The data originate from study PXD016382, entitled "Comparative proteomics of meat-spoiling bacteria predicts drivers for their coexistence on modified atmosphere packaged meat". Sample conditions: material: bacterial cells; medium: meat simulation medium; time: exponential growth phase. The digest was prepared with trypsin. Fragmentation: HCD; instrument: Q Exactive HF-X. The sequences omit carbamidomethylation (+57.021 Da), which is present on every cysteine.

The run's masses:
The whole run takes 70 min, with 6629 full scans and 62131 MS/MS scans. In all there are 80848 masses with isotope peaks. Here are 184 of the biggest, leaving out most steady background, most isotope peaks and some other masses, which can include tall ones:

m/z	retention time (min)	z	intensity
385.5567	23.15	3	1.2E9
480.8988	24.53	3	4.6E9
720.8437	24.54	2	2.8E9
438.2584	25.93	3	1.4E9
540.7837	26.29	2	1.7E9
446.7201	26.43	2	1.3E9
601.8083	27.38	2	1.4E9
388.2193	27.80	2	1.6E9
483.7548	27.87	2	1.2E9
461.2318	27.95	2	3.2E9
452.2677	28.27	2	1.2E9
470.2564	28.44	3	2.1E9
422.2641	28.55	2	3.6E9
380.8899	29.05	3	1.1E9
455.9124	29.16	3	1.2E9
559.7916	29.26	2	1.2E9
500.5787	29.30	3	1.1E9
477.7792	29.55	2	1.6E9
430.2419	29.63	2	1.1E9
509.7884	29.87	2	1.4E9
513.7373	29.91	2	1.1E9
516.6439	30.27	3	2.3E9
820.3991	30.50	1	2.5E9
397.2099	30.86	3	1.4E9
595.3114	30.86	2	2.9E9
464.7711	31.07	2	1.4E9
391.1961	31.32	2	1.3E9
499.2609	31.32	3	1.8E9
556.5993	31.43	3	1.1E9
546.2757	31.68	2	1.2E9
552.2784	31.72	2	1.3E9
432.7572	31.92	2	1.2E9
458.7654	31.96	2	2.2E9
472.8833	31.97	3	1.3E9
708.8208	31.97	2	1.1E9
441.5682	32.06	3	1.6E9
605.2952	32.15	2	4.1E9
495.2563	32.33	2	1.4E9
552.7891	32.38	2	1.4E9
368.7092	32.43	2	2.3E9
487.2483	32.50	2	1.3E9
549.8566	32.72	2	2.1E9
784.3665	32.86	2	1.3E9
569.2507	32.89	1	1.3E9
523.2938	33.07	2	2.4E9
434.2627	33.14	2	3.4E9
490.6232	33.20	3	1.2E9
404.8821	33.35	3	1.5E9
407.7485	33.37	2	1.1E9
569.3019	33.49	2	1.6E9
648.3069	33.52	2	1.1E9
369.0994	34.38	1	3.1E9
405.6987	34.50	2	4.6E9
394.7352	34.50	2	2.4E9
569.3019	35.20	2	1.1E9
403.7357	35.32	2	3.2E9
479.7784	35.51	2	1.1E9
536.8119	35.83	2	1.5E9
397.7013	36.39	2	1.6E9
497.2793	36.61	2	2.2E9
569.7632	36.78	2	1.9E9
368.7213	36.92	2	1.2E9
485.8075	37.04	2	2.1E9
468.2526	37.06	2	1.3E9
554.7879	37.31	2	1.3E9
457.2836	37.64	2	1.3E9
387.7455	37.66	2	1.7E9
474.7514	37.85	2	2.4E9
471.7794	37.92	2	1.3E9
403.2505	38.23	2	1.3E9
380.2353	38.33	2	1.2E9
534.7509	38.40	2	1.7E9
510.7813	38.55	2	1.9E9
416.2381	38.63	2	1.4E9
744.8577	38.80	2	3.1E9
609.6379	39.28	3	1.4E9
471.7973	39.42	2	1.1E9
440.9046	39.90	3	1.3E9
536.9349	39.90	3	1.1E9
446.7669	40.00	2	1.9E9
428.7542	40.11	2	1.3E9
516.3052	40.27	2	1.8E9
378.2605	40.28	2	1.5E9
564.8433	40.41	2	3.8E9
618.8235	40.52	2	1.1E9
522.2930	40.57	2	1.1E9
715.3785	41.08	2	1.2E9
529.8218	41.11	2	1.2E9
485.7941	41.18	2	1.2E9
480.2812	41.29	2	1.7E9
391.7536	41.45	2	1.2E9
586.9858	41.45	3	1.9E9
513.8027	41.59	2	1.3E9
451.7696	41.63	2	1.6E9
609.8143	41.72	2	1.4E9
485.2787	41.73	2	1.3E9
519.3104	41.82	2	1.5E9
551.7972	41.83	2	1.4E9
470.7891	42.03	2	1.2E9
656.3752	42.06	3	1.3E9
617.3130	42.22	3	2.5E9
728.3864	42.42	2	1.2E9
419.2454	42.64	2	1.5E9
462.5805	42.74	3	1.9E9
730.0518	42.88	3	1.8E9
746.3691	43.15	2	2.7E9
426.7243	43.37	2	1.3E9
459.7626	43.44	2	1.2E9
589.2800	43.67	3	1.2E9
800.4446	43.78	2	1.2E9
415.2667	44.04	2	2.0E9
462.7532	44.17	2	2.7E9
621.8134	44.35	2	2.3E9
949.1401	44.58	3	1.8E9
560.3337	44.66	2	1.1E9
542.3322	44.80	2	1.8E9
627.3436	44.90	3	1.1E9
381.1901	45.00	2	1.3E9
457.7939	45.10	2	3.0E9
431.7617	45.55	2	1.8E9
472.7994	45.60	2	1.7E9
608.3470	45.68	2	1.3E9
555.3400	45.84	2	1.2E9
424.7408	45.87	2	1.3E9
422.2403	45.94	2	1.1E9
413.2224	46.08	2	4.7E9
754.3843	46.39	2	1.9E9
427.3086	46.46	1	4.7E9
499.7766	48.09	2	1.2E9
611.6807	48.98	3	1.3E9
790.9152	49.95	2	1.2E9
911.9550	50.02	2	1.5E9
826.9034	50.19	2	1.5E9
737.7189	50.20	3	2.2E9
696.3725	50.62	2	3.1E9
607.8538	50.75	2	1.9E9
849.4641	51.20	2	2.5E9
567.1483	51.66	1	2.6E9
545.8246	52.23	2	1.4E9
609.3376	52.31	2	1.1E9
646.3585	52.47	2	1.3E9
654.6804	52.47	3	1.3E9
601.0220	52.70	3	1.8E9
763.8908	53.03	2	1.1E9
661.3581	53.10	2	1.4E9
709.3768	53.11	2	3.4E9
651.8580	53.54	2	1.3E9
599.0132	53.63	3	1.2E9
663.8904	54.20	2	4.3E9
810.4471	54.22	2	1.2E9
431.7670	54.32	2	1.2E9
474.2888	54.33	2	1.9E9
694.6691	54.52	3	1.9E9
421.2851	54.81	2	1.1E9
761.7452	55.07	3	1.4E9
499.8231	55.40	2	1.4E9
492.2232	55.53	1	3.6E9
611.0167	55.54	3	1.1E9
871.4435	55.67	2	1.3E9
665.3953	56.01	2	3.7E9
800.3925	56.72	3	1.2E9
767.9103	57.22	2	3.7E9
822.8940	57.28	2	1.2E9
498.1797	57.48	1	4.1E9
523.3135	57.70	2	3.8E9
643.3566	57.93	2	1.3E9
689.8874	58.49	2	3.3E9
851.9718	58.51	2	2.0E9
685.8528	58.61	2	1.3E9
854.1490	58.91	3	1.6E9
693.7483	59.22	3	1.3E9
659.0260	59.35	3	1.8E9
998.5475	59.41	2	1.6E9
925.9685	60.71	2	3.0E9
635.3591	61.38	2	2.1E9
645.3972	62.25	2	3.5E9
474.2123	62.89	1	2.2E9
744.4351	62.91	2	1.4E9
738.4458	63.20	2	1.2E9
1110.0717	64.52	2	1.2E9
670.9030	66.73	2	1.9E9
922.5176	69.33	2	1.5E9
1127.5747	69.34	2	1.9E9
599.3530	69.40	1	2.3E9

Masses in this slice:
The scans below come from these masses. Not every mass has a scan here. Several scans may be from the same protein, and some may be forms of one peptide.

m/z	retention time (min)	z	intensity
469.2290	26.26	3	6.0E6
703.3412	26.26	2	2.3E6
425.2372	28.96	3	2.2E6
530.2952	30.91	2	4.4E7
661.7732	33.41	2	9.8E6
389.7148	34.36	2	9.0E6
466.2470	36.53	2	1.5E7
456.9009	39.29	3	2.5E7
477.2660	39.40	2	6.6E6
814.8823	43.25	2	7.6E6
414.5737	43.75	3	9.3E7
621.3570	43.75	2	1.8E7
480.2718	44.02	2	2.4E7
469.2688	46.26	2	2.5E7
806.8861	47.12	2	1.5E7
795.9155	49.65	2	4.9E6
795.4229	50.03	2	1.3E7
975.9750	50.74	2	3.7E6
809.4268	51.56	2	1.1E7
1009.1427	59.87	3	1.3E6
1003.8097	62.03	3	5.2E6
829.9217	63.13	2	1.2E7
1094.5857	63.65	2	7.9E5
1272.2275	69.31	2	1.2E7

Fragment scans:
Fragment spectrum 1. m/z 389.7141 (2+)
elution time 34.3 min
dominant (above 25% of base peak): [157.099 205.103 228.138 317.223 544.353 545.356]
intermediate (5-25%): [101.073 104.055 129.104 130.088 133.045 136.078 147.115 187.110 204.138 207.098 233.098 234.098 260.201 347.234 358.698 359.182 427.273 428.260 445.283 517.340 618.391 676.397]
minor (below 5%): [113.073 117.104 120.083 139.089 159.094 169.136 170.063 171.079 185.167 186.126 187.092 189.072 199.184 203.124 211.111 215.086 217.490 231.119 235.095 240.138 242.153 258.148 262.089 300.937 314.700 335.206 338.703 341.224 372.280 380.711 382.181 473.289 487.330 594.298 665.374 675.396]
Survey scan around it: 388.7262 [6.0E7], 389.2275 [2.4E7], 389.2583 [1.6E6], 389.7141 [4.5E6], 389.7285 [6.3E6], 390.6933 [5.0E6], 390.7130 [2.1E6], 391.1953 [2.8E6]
Fragment annotation: y1 +K (147.115); y2 +L (260.201); y3 +S (347.234); y5 +GI (517.340); y6 +T (618.391); b2 +CT (262.089); y1-H2O (129.104); y1-NH3 (130.088); a1 (133.045); precursor-H2O++ (380.711)
Call: CTGISLK, highly likely

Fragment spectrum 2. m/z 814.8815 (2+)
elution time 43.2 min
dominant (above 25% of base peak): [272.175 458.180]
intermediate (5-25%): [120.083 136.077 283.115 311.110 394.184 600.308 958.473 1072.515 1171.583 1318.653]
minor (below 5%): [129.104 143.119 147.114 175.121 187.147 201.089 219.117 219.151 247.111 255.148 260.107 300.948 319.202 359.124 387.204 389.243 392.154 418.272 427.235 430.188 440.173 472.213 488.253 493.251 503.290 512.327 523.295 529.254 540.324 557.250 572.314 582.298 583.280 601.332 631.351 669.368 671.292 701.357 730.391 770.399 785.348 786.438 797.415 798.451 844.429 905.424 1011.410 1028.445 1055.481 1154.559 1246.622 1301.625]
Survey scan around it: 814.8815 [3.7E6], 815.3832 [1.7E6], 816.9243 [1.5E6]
Fragment annotation: y1 +R (175.121); y2 +P (272.175); y3 +D (387.204); y4 +T (488.253); y7 +NEI (844.429); y8 +N (958.473); y9 +N (1072.515); y10 +V (1171.583); y11 +F (1318.653); b2 +M[+15.9949]Y (311.110); b3 +F (458.180); b4 +V (557.250); b5 +N (671.292); y2-NH3 (255.148); y9-NH3 (1055.481); y10-NH3 (1154.559); y11-NH3 (1301.625); b2-CH4SO (247.111); b3-CH4SO (394.184); b3-H2O (440.173); b4-CH4SO (493.251); a2 (283.115); a3 (430.188); a4 (529.254); immonium F (120.083); immonium Y (136.077)
Call: M[+15.9949]YFVNNNEITDPR, almost certain

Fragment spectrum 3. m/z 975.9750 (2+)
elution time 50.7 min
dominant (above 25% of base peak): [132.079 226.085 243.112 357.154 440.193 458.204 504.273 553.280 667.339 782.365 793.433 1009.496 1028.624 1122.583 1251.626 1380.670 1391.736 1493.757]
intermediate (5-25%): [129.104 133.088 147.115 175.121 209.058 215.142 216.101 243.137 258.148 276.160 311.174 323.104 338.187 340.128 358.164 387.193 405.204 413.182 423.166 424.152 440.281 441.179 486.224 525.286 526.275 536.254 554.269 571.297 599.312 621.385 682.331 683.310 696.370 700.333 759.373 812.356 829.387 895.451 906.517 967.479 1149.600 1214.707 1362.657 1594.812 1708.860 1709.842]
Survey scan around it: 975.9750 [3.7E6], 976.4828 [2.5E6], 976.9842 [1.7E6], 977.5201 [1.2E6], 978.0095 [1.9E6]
Fragment annotation: y1 +K (147.115); y2 +E (276.160); y3 +E (405.204); y4 +V (504.273); y5 +Y (667.339); y6 +D (782.365); y7 +I (895.451); y8 +N (1009.496); y9 +I (1122.583); y10 +E (1251.626); y11 +E (1380.670); y12 +I (1493.757); y13 +T (1594.812); y14 +N (1708.860); b2 +NQ (243.112); b3 +N (357.154); b4 +T (458.204); b6 +IE (700.333); b7 +E (829.387); y1-H2O (129.104); y2-H2O (258.148); y3-H2O (387.193); y11-H2O (1362.657); b2-NH3 (226.085); b3-NH3 (340.128); b4-H2O (440.193); b4-NH3 (441.179); b5-H2O (553.280); b5-NH3 (554.269); b6-H2O (682.331); b6-NH3 (683.310); b7-NH3 (812.356); int TI (215.142); int NT (216.101); int IE (243.137); int VEE (358.164); int EEIN (486.224)
Call: NQNTIEEINIDYVEEK, highly likely

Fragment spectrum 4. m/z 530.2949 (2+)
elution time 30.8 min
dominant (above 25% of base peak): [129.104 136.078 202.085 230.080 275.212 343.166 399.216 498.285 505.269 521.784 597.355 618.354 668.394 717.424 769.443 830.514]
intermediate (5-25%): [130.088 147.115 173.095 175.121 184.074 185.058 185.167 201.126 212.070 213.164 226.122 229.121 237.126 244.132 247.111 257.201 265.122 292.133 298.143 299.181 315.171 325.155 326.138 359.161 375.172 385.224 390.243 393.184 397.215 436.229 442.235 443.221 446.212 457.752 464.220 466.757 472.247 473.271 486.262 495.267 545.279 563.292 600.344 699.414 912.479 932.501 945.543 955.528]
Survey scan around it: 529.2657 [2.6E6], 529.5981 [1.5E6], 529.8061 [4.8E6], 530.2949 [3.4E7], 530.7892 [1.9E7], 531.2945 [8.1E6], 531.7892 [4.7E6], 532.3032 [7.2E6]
Fragment annotation: y1 +K (147.115); y2 +K (275.212); y3 +D (390.243); y4 +D (505.269); y5 +I (618.354); y6 +V (717.424); y7 +L (830.514); y8 +D (945.543); y8++ (473.271); b2 +ND (230.080); b3 +L (343.166); b4 +V (442.235); y1-H2O (129.104); y1-NH3 (130.088); y2-H2O (257.201); y4-H2O++ (244.132); y5-H2O (600.344); y6-H2O (699.414); b2-H2O (212.070); b3-H2O (325.155); b3-NH3 (326.138); a2 (202.085); a3 (315.171); precursor-NH3++ (521.784); int LV-CO (185.167); int DL-CO (201.126); int LV (213.164); int DL (229.121); int DDK (359.161); int VIDD (443.221); int IDDK (472.247)
Call: NDLVIDDKK, almost certain
Probable second peptide in the scan: AGYTAVVSHR, charge 2, m/z 530.79; its peaks: y1 (175.121); b3 (292.133); b4 (393.184); y3 (399.216); b5 (464.220); y4 (498.285); b6 (563.292); y5 (597.355); y6 (668.394); y7 (769.443)

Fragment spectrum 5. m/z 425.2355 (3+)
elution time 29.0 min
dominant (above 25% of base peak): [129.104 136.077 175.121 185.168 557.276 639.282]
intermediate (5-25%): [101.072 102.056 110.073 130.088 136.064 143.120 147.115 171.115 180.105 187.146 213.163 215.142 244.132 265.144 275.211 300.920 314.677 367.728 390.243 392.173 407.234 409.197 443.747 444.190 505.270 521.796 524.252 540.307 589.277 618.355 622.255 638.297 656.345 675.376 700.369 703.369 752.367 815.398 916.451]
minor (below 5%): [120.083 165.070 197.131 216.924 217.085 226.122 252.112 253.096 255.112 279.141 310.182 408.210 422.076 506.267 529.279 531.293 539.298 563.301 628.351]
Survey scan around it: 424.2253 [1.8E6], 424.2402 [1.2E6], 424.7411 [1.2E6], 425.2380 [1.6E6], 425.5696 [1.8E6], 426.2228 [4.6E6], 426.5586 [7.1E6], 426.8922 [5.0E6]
Relative to scan 4, the neutral mass is about 214.11 Da heavier. The peaks in common include scan 4's y1, y2, y3, y4 and y5. Shifted by that mass: that scan's b2 to 444.190 (b4 here), b3 to 557.276 (b5 here), b4 to 656.345 (b6 here).
Fragment annotation: y1 +K (147.115); y2 +K (275.211); y3 +D (390.243); y4 +D (505.270); y5 +I (618.355); b4 (444.190); b5 +L (557.276); b5++ (279.141); b6 +V (656.345); y1-H2O (129.104); y1-NH3 (130.088); y4-H2O++ (244.132); a5 (529.279); a6 (628.351)
Call: GRN[+0.9840]DLVIDDKK, highly likely

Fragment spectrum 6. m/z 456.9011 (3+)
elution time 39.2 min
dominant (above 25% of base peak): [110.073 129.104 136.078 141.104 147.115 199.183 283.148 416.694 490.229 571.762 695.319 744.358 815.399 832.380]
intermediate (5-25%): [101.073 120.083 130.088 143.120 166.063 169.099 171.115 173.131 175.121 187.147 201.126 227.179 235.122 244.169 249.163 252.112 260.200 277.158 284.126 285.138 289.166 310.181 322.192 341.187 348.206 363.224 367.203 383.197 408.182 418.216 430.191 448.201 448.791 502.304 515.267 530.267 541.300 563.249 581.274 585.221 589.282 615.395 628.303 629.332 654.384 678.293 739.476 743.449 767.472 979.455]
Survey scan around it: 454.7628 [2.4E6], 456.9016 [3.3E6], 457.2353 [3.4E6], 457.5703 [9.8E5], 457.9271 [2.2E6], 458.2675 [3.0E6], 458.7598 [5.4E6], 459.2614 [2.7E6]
Fragment annotation: y1 +R (175.121); y2 +N (289.166); y4 +YE (581.274); y5 +N (695.319); y6 +H (832.380); y6++ (416.694); y7 +F (979.455); y7++ (490.229); y8++ +Y (571.762); y9++ +I (628.303); b2 +II (227.179); y5-NH3 (678.293); y6-NH3++ (408.182); y8-NH3++ (563.249); b9-NH3++ (589.282); a2 (199.183); int IY-CO (249.163); int HN (252.112); int IY (277.158); int FH (285.138); int YFH (448.201); immonium H (110.073); immonium F (120.083); immonium Y (136.078)
Call: IIYFHNYENR, almost certain

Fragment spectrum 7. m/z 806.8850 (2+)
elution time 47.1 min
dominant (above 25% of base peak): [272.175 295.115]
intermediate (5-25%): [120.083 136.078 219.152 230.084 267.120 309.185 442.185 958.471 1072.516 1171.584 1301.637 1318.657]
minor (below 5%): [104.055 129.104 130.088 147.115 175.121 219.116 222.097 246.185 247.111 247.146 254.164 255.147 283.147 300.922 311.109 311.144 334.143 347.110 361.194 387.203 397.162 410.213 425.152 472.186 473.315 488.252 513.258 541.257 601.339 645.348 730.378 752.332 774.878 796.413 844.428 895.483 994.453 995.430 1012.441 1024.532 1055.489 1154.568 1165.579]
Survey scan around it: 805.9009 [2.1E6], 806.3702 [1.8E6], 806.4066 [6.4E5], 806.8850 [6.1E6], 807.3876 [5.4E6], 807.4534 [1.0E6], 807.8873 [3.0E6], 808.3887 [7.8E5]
Against scan 2, this peptide measures about 15.99 Da lighter. Shared peaks include that scan's y2, y3, y4, y7, y8, y9, y10 and y11. Shifted by that mass: scan 2's b2 to 295.115, b3 to 442.185, b4 to 541.257.
Fragment annotation: y1 +R (175.121); y2 +P (272.175); y3 +D (387.203); y4 +T (488.252); y5 +I (601.339); y6 +E (730.378); y7 +N (844.428); y8 +N (958.471); y9 +N (1072.516); y10 +V (1171.584); y11 +F (1318.657); b2 +MY (295.115); b3 +F (442.185); b4 +V (541.257); b8 (1012.441); y2-H2O (254.164); y2-NH3 (255.147); y9-NH3 (1055.489); y10-NH3 (1154.568); y11-NH3 (1301.637); a2 (267.120); a4 (513.258); int FV-CO (219.152); int FV (247.146); int YF-CO (283.147); int YF (311.144); int FVN (361.194); int YFV (410.213); int NNNE (472.186); immonium M (104.055); immonium F (120.083); immonium Y (136.078)
Call: MYFVNNNEITDPR, almost certain
Probable second peptide in the scan: YM[+15.9949]GGYEVCYNLVK, charge 2, m/z 806.37; its peaks: y1 (147.115); y2 (246.185); b2 (311.109); b4 (425.152); y4 (473.315); y6 (796.413); y7 (895.483); y8 (1024.532)

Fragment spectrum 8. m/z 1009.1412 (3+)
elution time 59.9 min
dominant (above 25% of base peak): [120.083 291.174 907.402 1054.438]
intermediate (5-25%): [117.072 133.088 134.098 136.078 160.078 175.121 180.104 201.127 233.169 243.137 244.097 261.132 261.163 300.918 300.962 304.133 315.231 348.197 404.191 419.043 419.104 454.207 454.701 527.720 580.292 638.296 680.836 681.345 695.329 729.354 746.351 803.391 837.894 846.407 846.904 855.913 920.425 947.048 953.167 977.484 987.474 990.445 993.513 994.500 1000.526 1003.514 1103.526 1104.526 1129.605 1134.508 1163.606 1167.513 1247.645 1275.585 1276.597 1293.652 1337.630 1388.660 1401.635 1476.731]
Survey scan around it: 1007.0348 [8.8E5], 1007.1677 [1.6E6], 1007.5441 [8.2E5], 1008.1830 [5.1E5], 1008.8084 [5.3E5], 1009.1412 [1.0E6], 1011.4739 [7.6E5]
Fragment annotation: y1 +R (175.121); y5 (580.292); y6 +D (695.329); y8 +PD (907.402); y8++ (454.207); y9 +M[+15.9949] (1054.438); y9++ (527.720); y10 +I (1167.513); y12 +SF (1401.635); b2 +LS (201.127); b11 (1104.526); b13 +GN (1275.585); b13++ (638.296); b14 +L (1388.660); y9-CH4SO (990.445); y10-CH4SO (1103.526); y12-CH4SO (1337.630); b15-H2O++ (729.354); b16-NH3++ (803.391); b17-H2O++ (846.407); b17-NH3++ (846.904); b18-NH3++ (920.425); int FI-CO (233.169); int IM[+15.9949] (261.132); int FI (261.163); int LSF (348.197); immonium F (120.083); immonium Y (136.078); b13 isotope (1276.597)
Call: LSGGGAVYHDFGNLSFSFIM[+15.9949]PDDGNSFR picked at isotope +2, highly likely

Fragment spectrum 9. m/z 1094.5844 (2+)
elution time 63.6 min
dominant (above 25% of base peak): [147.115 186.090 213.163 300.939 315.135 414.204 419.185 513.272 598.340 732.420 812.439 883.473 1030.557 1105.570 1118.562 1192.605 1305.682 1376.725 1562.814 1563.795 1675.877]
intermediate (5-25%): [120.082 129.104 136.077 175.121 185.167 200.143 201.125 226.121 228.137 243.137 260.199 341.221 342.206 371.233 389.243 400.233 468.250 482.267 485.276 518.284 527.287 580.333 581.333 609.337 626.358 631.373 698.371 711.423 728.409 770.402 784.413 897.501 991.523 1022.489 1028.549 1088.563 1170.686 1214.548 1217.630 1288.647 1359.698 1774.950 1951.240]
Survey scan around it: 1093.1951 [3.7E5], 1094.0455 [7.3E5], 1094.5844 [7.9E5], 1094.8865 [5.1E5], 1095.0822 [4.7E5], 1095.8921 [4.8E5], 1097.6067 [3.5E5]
Fragment annotation: y1 +K (147.115); y2 +I (260.199); y3 +E (389.243); y4 +E (518.284); y5 +L (631.373); y6 +T (732.420); y8 +CV (991.523); y9 +N (1105.570); y10 +S (1192.605); y11 +L (1305.682); y12 +A (1376.725); y13 +W (1562.814); y14 +L (1675.877); y15 +V (1774.950); b2 +GQ (186.090); b3 +E (315.135); b4 +V (414.204); b5 +V (513.272); b6 +L (626.358); b7 +W (812.439); b8 +A (883.473); y1-H2O (129.104); y3-H2O (371.233); y11-NH3 (1288.647); y12-NH3 (1359.698); b6-NH3 (609.337); a5 (485.276); int VL-CO (185.167); int LS (201.125); int VL (213.163); int LE (243.137)
Call: GQEVVLWALSNCVTLEEIK, almost certain

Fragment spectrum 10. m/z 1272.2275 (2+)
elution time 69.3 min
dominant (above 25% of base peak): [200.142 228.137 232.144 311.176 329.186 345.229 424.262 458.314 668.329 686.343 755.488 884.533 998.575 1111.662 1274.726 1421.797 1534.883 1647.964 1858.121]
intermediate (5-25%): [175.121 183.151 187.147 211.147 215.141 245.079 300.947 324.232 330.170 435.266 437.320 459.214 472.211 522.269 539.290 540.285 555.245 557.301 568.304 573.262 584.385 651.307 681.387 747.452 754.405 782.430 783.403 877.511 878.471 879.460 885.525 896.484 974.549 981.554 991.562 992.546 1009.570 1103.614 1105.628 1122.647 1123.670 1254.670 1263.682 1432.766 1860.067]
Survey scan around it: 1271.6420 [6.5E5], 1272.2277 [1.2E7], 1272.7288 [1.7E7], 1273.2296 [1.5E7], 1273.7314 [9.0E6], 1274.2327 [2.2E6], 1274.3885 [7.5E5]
Fragment annotation: y1 +R (175.121); y2 +G (232.144); y3 +I (345.229); y4 +I (458.314); y7 +PSI (755.488); y8 +E (884.533); y9 +N (998.575); y10 +I (1111.662); y11 +Y (1274.726); y12 +F (1421.797); y13 +L (1534.883); y14 +L (1647.964); y16 +PI (1858.121); b2 +NL (228.137); b3 +T (329.186); b5 +LD (557.301); b6 +E (686.343); b7 +P (783.403); b8 +I (896.484); b9 +L (1009.570); b10 +L (1122.647); y9-NH3 (981.554); b3-H2O (311.176); b4-H2O (424.262); b5-H2O (539.290); b6-H2O (668.329); b8-H2O (878.471); b8-NH3 (879.460); b9-H2O (991.562); b9-NH3 (992.546); b10-NH3 (1105.628); a2 (200.142); int PI-CO (183.151); int LT-CO (187.147); int PI (211.147); int LT (215.141); int DE (245.079); int PIL (324.232); int TLD (330.170); int PILL (437.320); int TLDE (459.214); int PILLF (584.385); int PILLFY (747.452)
Call: NLTLDEPILLFYINEPSIIIGR, almost certain

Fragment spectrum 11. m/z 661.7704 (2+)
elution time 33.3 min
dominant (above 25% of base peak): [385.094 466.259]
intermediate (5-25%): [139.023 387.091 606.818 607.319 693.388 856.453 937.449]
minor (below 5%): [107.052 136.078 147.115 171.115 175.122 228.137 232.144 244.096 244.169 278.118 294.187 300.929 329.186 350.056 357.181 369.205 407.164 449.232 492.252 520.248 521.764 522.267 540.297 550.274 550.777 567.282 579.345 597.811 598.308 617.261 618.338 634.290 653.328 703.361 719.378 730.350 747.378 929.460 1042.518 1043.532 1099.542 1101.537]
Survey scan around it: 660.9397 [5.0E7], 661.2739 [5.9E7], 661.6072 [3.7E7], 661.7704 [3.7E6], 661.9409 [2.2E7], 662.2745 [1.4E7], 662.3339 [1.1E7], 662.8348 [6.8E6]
Fragment annotation: none made
Call: unknown

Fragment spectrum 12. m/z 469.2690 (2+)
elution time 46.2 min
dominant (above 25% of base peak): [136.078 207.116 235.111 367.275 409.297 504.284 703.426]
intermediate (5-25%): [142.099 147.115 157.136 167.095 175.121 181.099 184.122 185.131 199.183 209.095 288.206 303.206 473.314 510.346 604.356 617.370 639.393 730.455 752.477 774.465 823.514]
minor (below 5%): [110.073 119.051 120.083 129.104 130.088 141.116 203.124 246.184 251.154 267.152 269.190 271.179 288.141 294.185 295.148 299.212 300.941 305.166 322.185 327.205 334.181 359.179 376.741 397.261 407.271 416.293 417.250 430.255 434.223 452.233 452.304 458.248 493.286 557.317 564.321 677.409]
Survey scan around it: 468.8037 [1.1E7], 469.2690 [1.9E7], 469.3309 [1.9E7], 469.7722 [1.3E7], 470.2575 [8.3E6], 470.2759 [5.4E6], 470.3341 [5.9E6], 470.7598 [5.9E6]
Fragment annotation: y1 +K (147.115); y2 +V (246.184); y3 +G (303.206); y4 +I (416.293); y5 +G (473.314); y6 +M (604.356); y7 +V (703.426); y8 +A (774.465); b2 +YA (235.111); b3 +V (334.181); y1-H2O (129.104); y1-NH3 (130.088); a2 (207.116); int VMG (288.141); int GIGV (327.205); int AVMG (359.179); immonium Y (136.078)
Call: YAVMGIGVK, almost certain
Probable second peptide in the scan: IALELHLK, charge 2, m/z 468.80; its peaks: b2 (185.131); y3 (397.261); y4 (510.346); y5 (639.393); b6 (677.409); y6 (752.477); y7 (823.514)

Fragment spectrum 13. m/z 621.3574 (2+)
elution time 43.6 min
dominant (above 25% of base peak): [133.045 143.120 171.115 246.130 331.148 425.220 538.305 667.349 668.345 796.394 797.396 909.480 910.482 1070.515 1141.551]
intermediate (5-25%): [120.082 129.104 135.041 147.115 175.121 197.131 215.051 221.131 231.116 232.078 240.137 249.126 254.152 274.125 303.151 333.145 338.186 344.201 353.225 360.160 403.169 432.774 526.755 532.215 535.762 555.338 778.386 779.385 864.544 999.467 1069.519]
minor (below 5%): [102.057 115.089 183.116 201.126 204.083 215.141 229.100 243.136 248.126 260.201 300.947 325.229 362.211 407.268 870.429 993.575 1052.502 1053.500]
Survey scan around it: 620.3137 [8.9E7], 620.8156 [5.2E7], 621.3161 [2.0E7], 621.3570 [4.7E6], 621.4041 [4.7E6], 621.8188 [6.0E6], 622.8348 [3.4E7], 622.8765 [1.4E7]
Fragment annotation: y1 +K (147.115); y8 (864.544); y8++ (432.774); y9 +E (993.575); b2 +FT (249.126); y1-H2O (129.104); y5-NH3 (538.305); b2-H2O (231.116); b3-H2O (360.160); a2 (221.131); immonium E (102.057); immonium F (120.082)
Call: FTEPVIASLHK, highly likely

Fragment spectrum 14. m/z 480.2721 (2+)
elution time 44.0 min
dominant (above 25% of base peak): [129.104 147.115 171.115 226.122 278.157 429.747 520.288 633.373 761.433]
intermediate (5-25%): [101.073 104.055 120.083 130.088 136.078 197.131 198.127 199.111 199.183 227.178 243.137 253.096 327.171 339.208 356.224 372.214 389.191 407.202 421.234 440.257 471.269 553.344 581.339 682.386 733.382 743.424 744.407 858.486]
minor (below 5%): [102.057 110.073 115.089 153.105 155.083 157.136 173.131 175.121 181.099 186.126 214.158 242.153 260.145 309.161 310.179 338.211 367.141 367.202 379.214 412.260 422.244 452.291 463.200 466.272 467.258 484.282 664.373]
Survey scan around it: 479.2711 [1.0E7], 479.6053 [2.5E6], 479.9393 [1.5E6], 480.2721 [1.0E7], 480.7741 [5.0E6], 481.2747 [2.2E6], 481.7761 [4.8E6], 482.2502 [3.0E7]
Fragment annotation: y1 +K (147.115); y2 +M (278.157); y3 +E (407.202); y4 +L (520.288); y5 +I (633.373); y6 +Q (761.433); y7 +P (858.486); y7++ (429.747); b2 +TP (199.111); b3 +Q (327.171); b4 +I (440.257); b5 +L (553.344); b6 +E (682.386); y1-H2O (129.104); y1-NH3 (130.088); y2-H2O (260.145); y3-H2O (389.191); y6-H2O (743.424); y6-NH3 (744.407); y6-H2O++ (372.214); y7-NH3++ (421.234); b2-H2O (181.099); b3-H2O (309.161); b4-H2O (422.244); b6-H2O (664.373); a2 (171.115); a4 (412.260); precursor-H2O++ (471.269); int PQ-CO (198.127); int IL-CO (199.183); int QI-CO (214.158); int PQ (226.122); int IL (227.178); int QI (242.153); int LE (243.137); int ILE-H2O (338.211); int PQI (339.208); int ILE (356.224); int PQIL (452.291); int QILE (484.282); int PQILE (581.339); immonium Q (101.073); immonium E (102.057); immonium M (104.055)
Call: TPQILEMK, almost certain

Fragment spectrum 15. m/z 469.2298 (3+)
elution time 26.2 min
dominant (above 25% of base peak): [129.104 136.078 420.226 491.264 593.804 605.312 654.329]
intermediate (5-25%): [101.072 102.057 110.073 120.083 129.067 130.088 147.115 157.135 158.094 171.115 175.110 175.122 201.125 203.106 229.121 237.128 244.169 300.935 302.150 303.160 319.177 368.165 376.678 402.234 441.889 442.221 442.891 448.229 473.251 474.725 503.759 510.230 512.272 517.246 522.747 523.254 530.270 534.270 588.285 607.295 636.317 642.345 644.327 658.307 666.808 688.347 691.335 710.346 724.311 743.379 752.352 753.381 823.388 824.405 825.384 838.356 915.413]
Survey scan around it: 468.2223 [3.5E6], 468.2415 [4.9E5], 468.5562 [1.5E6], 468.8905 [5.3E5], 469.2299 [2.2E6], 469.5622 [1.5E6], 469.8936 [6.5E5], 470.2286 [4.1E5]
Fragment annotation: y1 +R (175.122); y3 +SG (319.177); y5 +AT (491.264); y6 +Y (654.329); b4 (420.226); b5 +N (534.270); b6 +A (605.312); b6++ (303.160); b7 +M[+15.9949] (752.352); b7++ (376.678); b8 +Y (915.413); y1-NH3 (158.094); y3-NH3 (302.150); y5-H2O (473.251); y5-H2O++ (237.128); y6-H2O (636.317); b5-NH3 (517.246); b6-NH3 (588.285); b7-CH4SO (688.347); b7-NH3++ (368.165); immonium F (120.083); immonium Y (136.078)
Call: KFSGNAM[+15.9949]YATSGR, almost certain

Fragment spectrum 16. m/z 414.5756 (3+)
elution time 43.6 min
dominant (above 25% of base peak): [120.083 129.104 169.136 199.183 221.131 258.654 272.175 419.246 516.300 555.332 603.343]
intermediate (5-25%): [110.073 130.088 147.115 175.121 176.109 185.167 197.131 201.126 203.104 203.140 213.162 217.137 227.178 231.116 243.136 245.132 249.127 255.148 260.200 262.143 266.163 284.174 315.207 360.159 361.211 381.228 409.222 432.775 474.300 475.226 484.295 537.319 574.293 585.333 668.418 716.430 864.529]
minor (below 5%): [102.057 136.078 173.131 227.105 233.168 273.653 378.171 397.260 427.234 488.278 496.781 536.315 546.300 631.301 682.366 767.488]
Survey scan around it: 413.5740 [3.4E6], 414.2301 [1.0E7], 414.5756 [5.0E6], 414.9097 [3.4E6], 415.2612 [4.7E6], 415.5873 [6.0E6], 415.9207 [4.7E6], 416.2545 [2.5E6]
The same neutral mass as scan 13, in a different charge state and at about the same time. Shared peaks include that scan's b2, y1 and y8++.
Fragment annotation: y1 +K (147.115); y2 +H (284.174); y3 +L (397.260); y4 +S (484.295); y5 +A (555.332); y6 +I (668.418); y7 +V (767.488); y8++ +P (432.775); b2 +FT (249.127); b3 +E (378.171); b4 +P (475.226); b5 +V (574.293); y1-H2O (129.104); y1-NH3 (130.088); y2-H2O (266.163); y5-H2O (537.319); b2-H2O (231.116); b3-H2O (360.159); a2 (221.131); a5 (546.300); int ASLH (409.222); immonium E (102.057); immonium H (110.073); immonium F (120.083)
Call: FTEPVIASLHK, almost certain

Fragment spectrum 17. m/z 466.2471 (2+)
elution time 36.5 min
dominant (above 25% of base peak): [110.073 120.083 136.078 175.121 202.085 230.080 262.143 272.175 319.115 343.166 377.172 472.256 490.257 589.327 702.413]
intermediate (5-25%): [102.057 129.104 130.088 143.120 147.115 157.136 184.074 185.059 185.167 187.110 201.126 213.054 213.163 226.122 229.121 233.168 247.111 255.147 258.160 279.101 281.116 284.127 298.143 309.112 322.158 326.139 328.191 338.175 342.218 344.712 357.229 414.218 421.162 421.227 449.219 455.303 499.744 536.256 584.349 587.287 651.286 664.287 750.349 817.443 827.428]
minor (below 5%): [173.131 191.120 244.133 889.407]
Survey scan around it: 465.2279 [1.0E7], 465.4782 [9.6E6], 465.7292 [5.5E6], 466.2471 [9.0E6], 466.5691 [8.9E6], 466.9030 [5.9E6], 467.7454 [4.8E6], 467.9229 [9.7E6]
Compared with scan 4, the neutral mass is about 128.10 Da lighter. Recurring here: scan 4's b2, b3 and y1. Shifted by that mass: that scan's y3 to 262.143 (y2 here), y4 to 377.172 (y3 here), y5 to 490.257 (y4 here), y6 to 589.327 (y5 here), y7 to 702.413 (y6 here).
Fragment annotation: y1 +K (147.115); y2 +D (262.143); y3 +D (377.172); y4 +I (490.257); y5 +V (589.327); y6 +L (702.413); y7 +D (817.443); b2 +ND (230.080); b3 +L (343.166); y1-H2O (129.104); y1-NH3 (130.088); y2-H2O (244.133); b2-NH3 (213.054); b3-NH3 (326.139); a2 (202.085); int DLV (328.191)
Call: NDLVIDDK, almost certain
Probable second peptide in the scan: KNVLEYDDVM[+15.9949]R, charge 3, m/z 466.57; its peaks: y1 (175.121); y2 (322.158); b3 (342.218); y3 (421.227); b4 (455.303); y4 (536.256); b5 (584.349); y5 (651.286)

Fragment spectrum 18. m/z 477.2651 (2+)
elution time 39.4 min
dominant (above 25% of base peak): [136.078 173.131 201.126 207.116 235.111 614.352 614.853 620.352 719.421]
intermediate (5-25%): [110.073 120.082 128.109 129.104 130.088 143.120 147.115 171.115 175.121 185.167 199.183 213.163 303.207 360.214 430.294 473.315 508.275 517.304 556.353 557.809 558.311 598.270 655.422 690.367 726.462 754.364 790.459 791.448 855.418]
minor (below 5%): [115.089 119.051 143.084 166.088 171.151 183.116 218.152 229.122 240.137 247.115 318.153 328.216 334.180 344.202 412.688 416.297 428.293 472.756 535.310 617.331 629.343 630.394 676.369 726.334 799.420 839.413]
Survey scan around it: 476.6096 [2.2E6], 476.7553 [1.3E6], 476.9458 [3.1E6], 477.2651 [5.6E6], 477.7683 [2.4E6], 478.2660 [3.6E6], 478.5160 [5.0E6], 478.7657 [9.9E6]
Against scan 12, this peptide measures about 15.99 Da heavier. Shared peaks include scan 12's b2, b3, y1, y3 and y5. Moved by the same mass: scan 12's y6 to 620.352, y7 to 719.421, y8 to 790.459.
Fragment annotation: y1 +K (147.115); y3 +GV (303.207); y5 +GI (473.315); y6 +M[+15.9949] (620.352); y7 +V (719.421); y7++ (360.214); y8 +A (790.459); b2 +YA (235.111); b3 +V (334.180); y1-H2O (129.104); y1-NH3 (130.088); y6-CH4SO (556.353); y7-CH4SO (655.422); y7-CH4SO++ (328.216); y8-CH4SO (726.462); a2 (207.116); int AV-CO (143.120); int AV (171.115); int VM[+15.9949] (247.115); int AVM[+15.9949] (318.153); immonium Y (136.078)
Call: YAVM[+15.9949]GIGVK, almost certain

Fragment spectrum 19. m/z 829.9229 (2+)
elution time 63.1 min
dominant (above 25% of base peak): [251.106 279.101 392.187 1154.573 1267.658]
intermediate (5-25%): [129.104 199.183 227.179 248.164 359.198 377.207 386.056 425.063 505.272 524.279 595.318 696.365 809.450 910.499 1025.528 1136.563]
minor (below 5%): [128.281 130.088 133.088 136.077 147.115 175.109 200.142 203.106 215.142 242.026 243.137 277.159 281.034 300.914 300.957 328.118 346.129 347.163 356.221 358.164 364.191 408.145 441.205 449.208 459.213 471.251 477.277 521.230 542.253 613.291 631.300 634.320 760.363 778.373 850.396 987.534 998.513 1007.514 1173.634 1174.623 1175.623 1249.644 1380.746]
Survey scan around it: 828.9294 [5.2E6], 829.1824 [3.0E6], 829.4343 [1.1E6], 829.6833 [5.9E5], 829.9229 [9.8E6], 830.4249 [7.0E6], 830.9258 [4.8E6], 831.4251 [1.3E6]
Fragment annotation: y1 +K (147.115); y2 +T (248.164); y3 +E (377.207); y4 +F (524.279); y5 +A (595.318); y6 +T (696.365); y7 +L (809.450); y8 +T (910.499); y9 +D (1025.528); y10 +E (1154.573); y11 +I (1267.658); y12 +L (1380.746); b2 +DY (279.101); b3 +L (392.187); b4 +I (505.272); b5 +E (634.320); b7 +DT (850.396); y1-H2O (129.104); y1-NH3 (130.088); y3-H2O (359.198); y9-H2O (1007.514); y10-H2O (1136.563); y11-H2O (1249.644); a2 (251.106); a3 (364.191); a4 (477.277); int LI-CO (199.183); int TL (215.142); int LI (227.179); int IE (243.137); int YL (277.159); int EDT-H2O (328.118); int EDT (346.129); int LIE (356.221); int IED (358.164); int TAFE (449.208); int IEDT (459.213); int LIED (471.251); immonium Y (136.077)
Call: DYLIEDTLTAFETK, almost certain

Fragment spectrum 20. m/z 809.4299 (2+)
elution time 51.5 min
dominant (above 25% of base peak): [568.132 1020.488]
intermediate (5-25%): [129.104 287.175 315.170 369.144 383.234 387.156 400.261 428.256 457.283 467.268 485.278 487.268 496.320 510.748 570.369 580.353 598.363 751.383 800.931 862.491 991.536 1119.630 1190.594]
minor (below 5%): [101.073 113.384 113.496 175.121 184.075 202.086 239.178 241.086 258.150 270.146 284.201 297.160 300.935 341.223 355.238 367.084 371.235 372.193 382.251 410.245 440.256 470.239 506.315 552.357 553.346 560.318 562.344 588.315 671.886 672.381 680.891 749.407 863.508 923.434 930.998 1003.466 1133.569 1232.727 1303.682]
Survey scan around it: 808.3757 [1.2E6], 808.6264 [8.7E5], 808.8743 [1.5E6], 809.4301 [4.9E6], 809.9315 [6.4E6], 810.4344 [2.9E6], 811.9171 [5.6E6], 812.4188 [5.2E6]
Fragment annotation: y1 +R (175.121); y4 +PQS (487.268); y5 +T (588.315); y6 +Y (751.383); y8 +GD (923.434); y9 +P (1020.488); y9++ (510.748); y10 +I (1133.569); y11 +G (1190.594); y12 +L (1303.682); b3 +GSG (202.086); b4 +L (315.170); b5 +L (428.256); b6 +G (485.278); b7 +I (598.363); y4-NH3 (470.239); y9-NH3 (1003.466); b3-H2O (184.075); b4-H2O (297.160); b5-H2O (410.245); b6-H2O (467.268); b7-H2O (580.353); a4 (287.175); a5 (400.261); a6 (457.283); a7 (570.369); int SGL (258.150); int GLL (284.201); int GLLG (341.223); int SGLL (371.235); immonium Q (101.073)
Call: GSGLLGIPGDYTPQSR, almost certain

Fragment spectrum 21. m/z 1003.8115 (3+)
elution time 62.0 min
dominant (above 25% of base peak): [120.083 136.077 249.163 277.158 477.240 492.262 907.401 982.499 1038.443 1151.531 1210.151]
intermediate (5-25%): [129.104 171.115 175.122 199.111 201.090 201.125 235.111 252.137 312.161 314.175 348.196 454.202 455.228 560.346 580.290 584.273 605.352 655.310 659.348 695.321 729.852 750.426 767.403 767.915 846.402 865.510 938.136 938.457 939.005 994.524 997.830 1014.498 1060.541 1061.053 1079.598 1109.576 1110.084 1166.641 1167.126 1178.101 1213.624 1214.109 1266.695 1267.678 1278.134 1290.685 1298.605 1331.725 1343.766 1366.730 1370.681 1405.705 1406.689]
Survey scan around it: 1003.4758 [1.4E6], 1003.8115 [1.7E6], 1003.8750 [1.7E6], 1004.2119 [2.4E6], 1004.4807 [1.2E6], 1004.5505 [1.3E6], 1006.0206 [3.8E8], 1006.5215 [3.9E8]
Fragment annotation: y1 +R (175.122); y5 (580.290); y6 +D (695.321); y8 +PD (907.401); y8++ (454.202); y9 +M (1038.443); y10 +I (1151.531); y11 +F (1298.605); b2 +LS (201.125); b14-H2O (1370.681); b15-NH3++ (729.852); b17-H2O++ (846.402); int LSF (348.196); immonium F (120.083); immonium Y (136.077)
Call: LSGGGAVYHDFGNLSFSFIMPDDGNSFR picked at isotope +2, highly likely

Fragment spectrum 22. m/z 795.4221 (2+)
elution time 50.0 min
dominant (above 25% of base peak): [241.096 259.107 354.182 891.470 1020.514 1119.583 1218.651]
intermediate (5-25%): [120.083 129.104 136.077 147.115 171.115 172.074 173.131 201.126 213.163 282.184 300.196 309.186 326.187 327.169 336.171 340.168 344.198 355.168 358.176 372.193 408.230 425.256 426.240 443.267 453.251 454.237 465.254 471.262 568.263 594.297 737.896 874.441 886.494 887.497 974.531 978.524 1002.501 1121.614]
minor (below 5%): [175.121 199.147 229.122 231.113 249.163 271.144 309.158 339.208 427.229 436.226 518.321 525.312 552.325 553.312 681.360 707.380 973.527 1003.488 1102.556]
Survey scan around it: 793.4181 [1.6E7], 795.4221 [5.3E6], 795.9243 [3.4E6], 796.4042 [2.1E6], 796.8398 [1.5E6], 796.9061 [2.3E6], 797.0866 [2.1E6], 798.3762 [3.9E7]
Fragment annotation: y1 +K (147.115); y4 +NGF (465.254); y5 +E (594.297); y6 +I (707.380); y8 +PS (891.470); y9 +E (1020.514); y10 +V (1119.583); y11 +V (1218.651); b2 +GN (172.074); b3 +S (259.107); b4 +I (372.193); b5 +V (471.262); y1-H2O (129.104); y8-NH3 (874.441); y9-H2O (1002.501); y9-NH3 (1003.488); y10-NH3 (1102.556); b3-H2O (241.096); b4-H2O (354.182); b4-NH3 (355.168); b5-H2O (453.251); b5-NH3 (454.237); b6-H2O (552.325); b7-H2O (681.360); a3 (231.113); a4 (344.198); a5 (443.267); int SI-CO (173.131); int VV (199.147); int SI (201.126); int IV (213.163); int VE (229.122); int SIV-H2O (282.184); int SIV (300.196); immonium F (120.083)
Call: GNSIVVEPSIENGFK, almost certain

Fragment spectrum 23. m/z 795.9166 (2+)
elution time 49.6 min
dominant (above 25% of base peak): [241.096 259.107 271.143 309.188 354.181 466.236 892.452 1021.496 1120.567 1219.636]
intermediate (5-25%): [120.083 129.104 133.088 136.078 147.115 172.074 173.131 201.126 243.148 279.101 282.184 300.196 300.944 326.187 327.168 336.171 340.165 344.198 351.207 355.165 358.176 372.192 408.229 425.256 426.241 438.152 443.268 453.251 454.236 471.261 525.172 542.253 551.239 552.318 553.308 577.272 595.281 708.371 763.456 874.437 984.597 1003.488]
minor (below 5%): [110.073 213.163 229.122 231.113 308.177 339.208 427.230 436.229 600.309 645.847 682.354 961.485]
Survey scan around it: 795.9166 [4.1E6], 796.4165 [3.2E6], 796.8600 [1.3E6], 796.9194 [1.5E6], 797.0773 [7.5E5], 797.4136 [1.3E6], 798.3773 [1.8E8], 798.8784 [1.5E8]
Against scan 22, the neutral mass is about 0.99 Da heavier. Recurring here: that scan's b2, b3, b4, b5 and y1. Shifted by that mass: scan 22's y4 to 466.236, y5 to 595.281, y6 to 708.371, y8 to 892.452, y9 to 1021.496.
Fragment annotation: y1 +K (147.115); y3 +GF (351.207); y4 +N[+0.9840] (466.236); y5 +E (595.281); y6 +I (708.371); y8 +PS (892.452); y9 +E (1021.496); y10 +V (1120.567); y11 +V (1219.636); b2 +GN (172.074); b3 +S (259.107); b4 +I (372.192); b5 +V (471.261); y1-H2O (129.104); y5-H2O (577.272); y8-H2O (874.437); y9-H2O (1003.488); b3-H2O (241.096); b4-H2O (354.181); b4-NH3 (355.165); b5-H2O (453.251); b5-NH3 (454.236); b6-H2O (552.318); b6-NH3 (553.308); b7-NH3 (682.354); a3 (231.113); a4 (344.198); a5 (443.268); int SI-CO (173.131); int SI (201.126); int IV (213.163); int VE (229.122); int SIV-H2O (282.184); int SIV (300.196); int PSIEN[+0.9840] (542.253); immonium F (120.083)
Call: GNSIVVEPSIEN[+0.9840]GFK, almost certain

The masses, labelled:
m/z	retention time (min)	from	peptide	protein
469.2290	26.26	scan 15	KFSGNAM[+15.9949]YATSGR	lipoate--protein ligase (A0AAW9K2E4)
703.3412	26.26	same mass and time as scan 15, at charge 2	KFSGNAM[+15.9949]YATSGR	lipoate--protein ligase (A0AAW9K2E4)
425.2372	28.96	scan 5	GRN[+0.9840]DLVIDDKK	lipoate--protein ligase (A0AAW9K2E4)
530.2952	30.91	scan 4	NDLVIDDKK	lipoate--protein ligase (A0AAW9K2E4)
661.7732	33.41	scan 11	no label	-
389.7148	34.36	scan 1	CTGISLK	Choloylglycine hydrolase family protein (A0AAW9K201)
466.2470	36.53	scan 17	NDLVIDDK	lipoate--protein ligase (A0AAW9K2E4)
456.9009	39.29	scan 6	IIYFHNYENR	Choloylglycine hydrolase family protein (A0AAW9K201)
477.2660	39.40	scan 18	YAVM[+15.9949]GIGVK	Choloylglycine hydrolase family protein (A0AAW9K201)
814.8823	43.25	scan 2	M[+15.9949]YFVNNNEITDPR	lipoate--protein ligase (A0AAW9K2E4)
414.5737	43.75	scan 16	FTEPVIASLHK	lipoate--protein ligase (A0AAW9K2E4)
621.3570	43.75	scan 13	FTEPVIASLHK	lipoate--protein ligase (A0AAW9K2E4)
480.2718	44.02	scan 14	TPQILEMK	Choloylglycine hydrolase family protein (A0AAW9K201)
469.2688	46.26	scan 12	YAVMGIGVK	Choloylglycine hydrolase family protein (A0AAW9K201)
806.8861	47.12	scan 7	MYFVNNNEITDPR	lipoate--protein ligase (A0AAW9K2E4)
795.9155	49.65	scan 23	GNSIVVEPSIEN[+0.9840]GFK	Choloylglycine hydrolase family protein (A0AAW9K201)
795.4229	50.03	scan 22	GNSIVVEPSIENGFK	Choloylglycine hydrolase family protein (A0AAW9K201)
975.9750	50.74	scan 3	NQNTIEEINIDYVEEK	lipoate--protein ligase (A0AAW9K2E4)
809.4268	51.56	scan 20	GSGLLGIPGDYTPQSR	Choloylglycine hydrolase family protein (A0AAW9K201)
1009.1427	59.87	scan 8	LSGGGAVYHDFGNLSFSFIM[+15.9949]PDDGNSFR picked at isotope +2	lipoate--protein ligase (A0AAW9K2E4)
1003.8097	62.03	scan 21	LSGGGAVYHDFGNLSFSFIMPDDGNSFR picked at isotope +2	lipoate--protein ligase (A0AAW9K2E4)
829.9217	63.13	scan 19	DYLIEDTLTAFETK	Choloylglycine hydrolase family protein (A0AAW9K201)
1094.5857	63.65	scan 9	GQEVVLWALSNCVTLEEIK	Choloylglycine hydrolase family protein (A0AAW9K201)
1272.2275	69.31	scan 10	NLTLDEPILLFYINEPSIIIGR	lipoate--protein ligase (A0AAW9K2E4)

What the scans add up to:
- Scans 1, 6, 9, 12, 14, 18, 19, 20, 22 and 23: 8 peptides of Choloylglycine hydrolase family protein (RAK27_09090, A0AAW9K201). These scans cover residues 2-8, 36-58, 101-119, 146-160, 209-224, 284-293 and 318-325 of its 329 residues.
- Scans 2, 3, 4, 5, 7, 8, 10, 13, 15, 16, 17 and 21: 9 peptides of lipoate--protein ligase (RAK27_07330, A0AAW9K2E4). These scans cover residues 1-13, 25-62, 70-97, 102-112 and 122-144 of its 335 residues.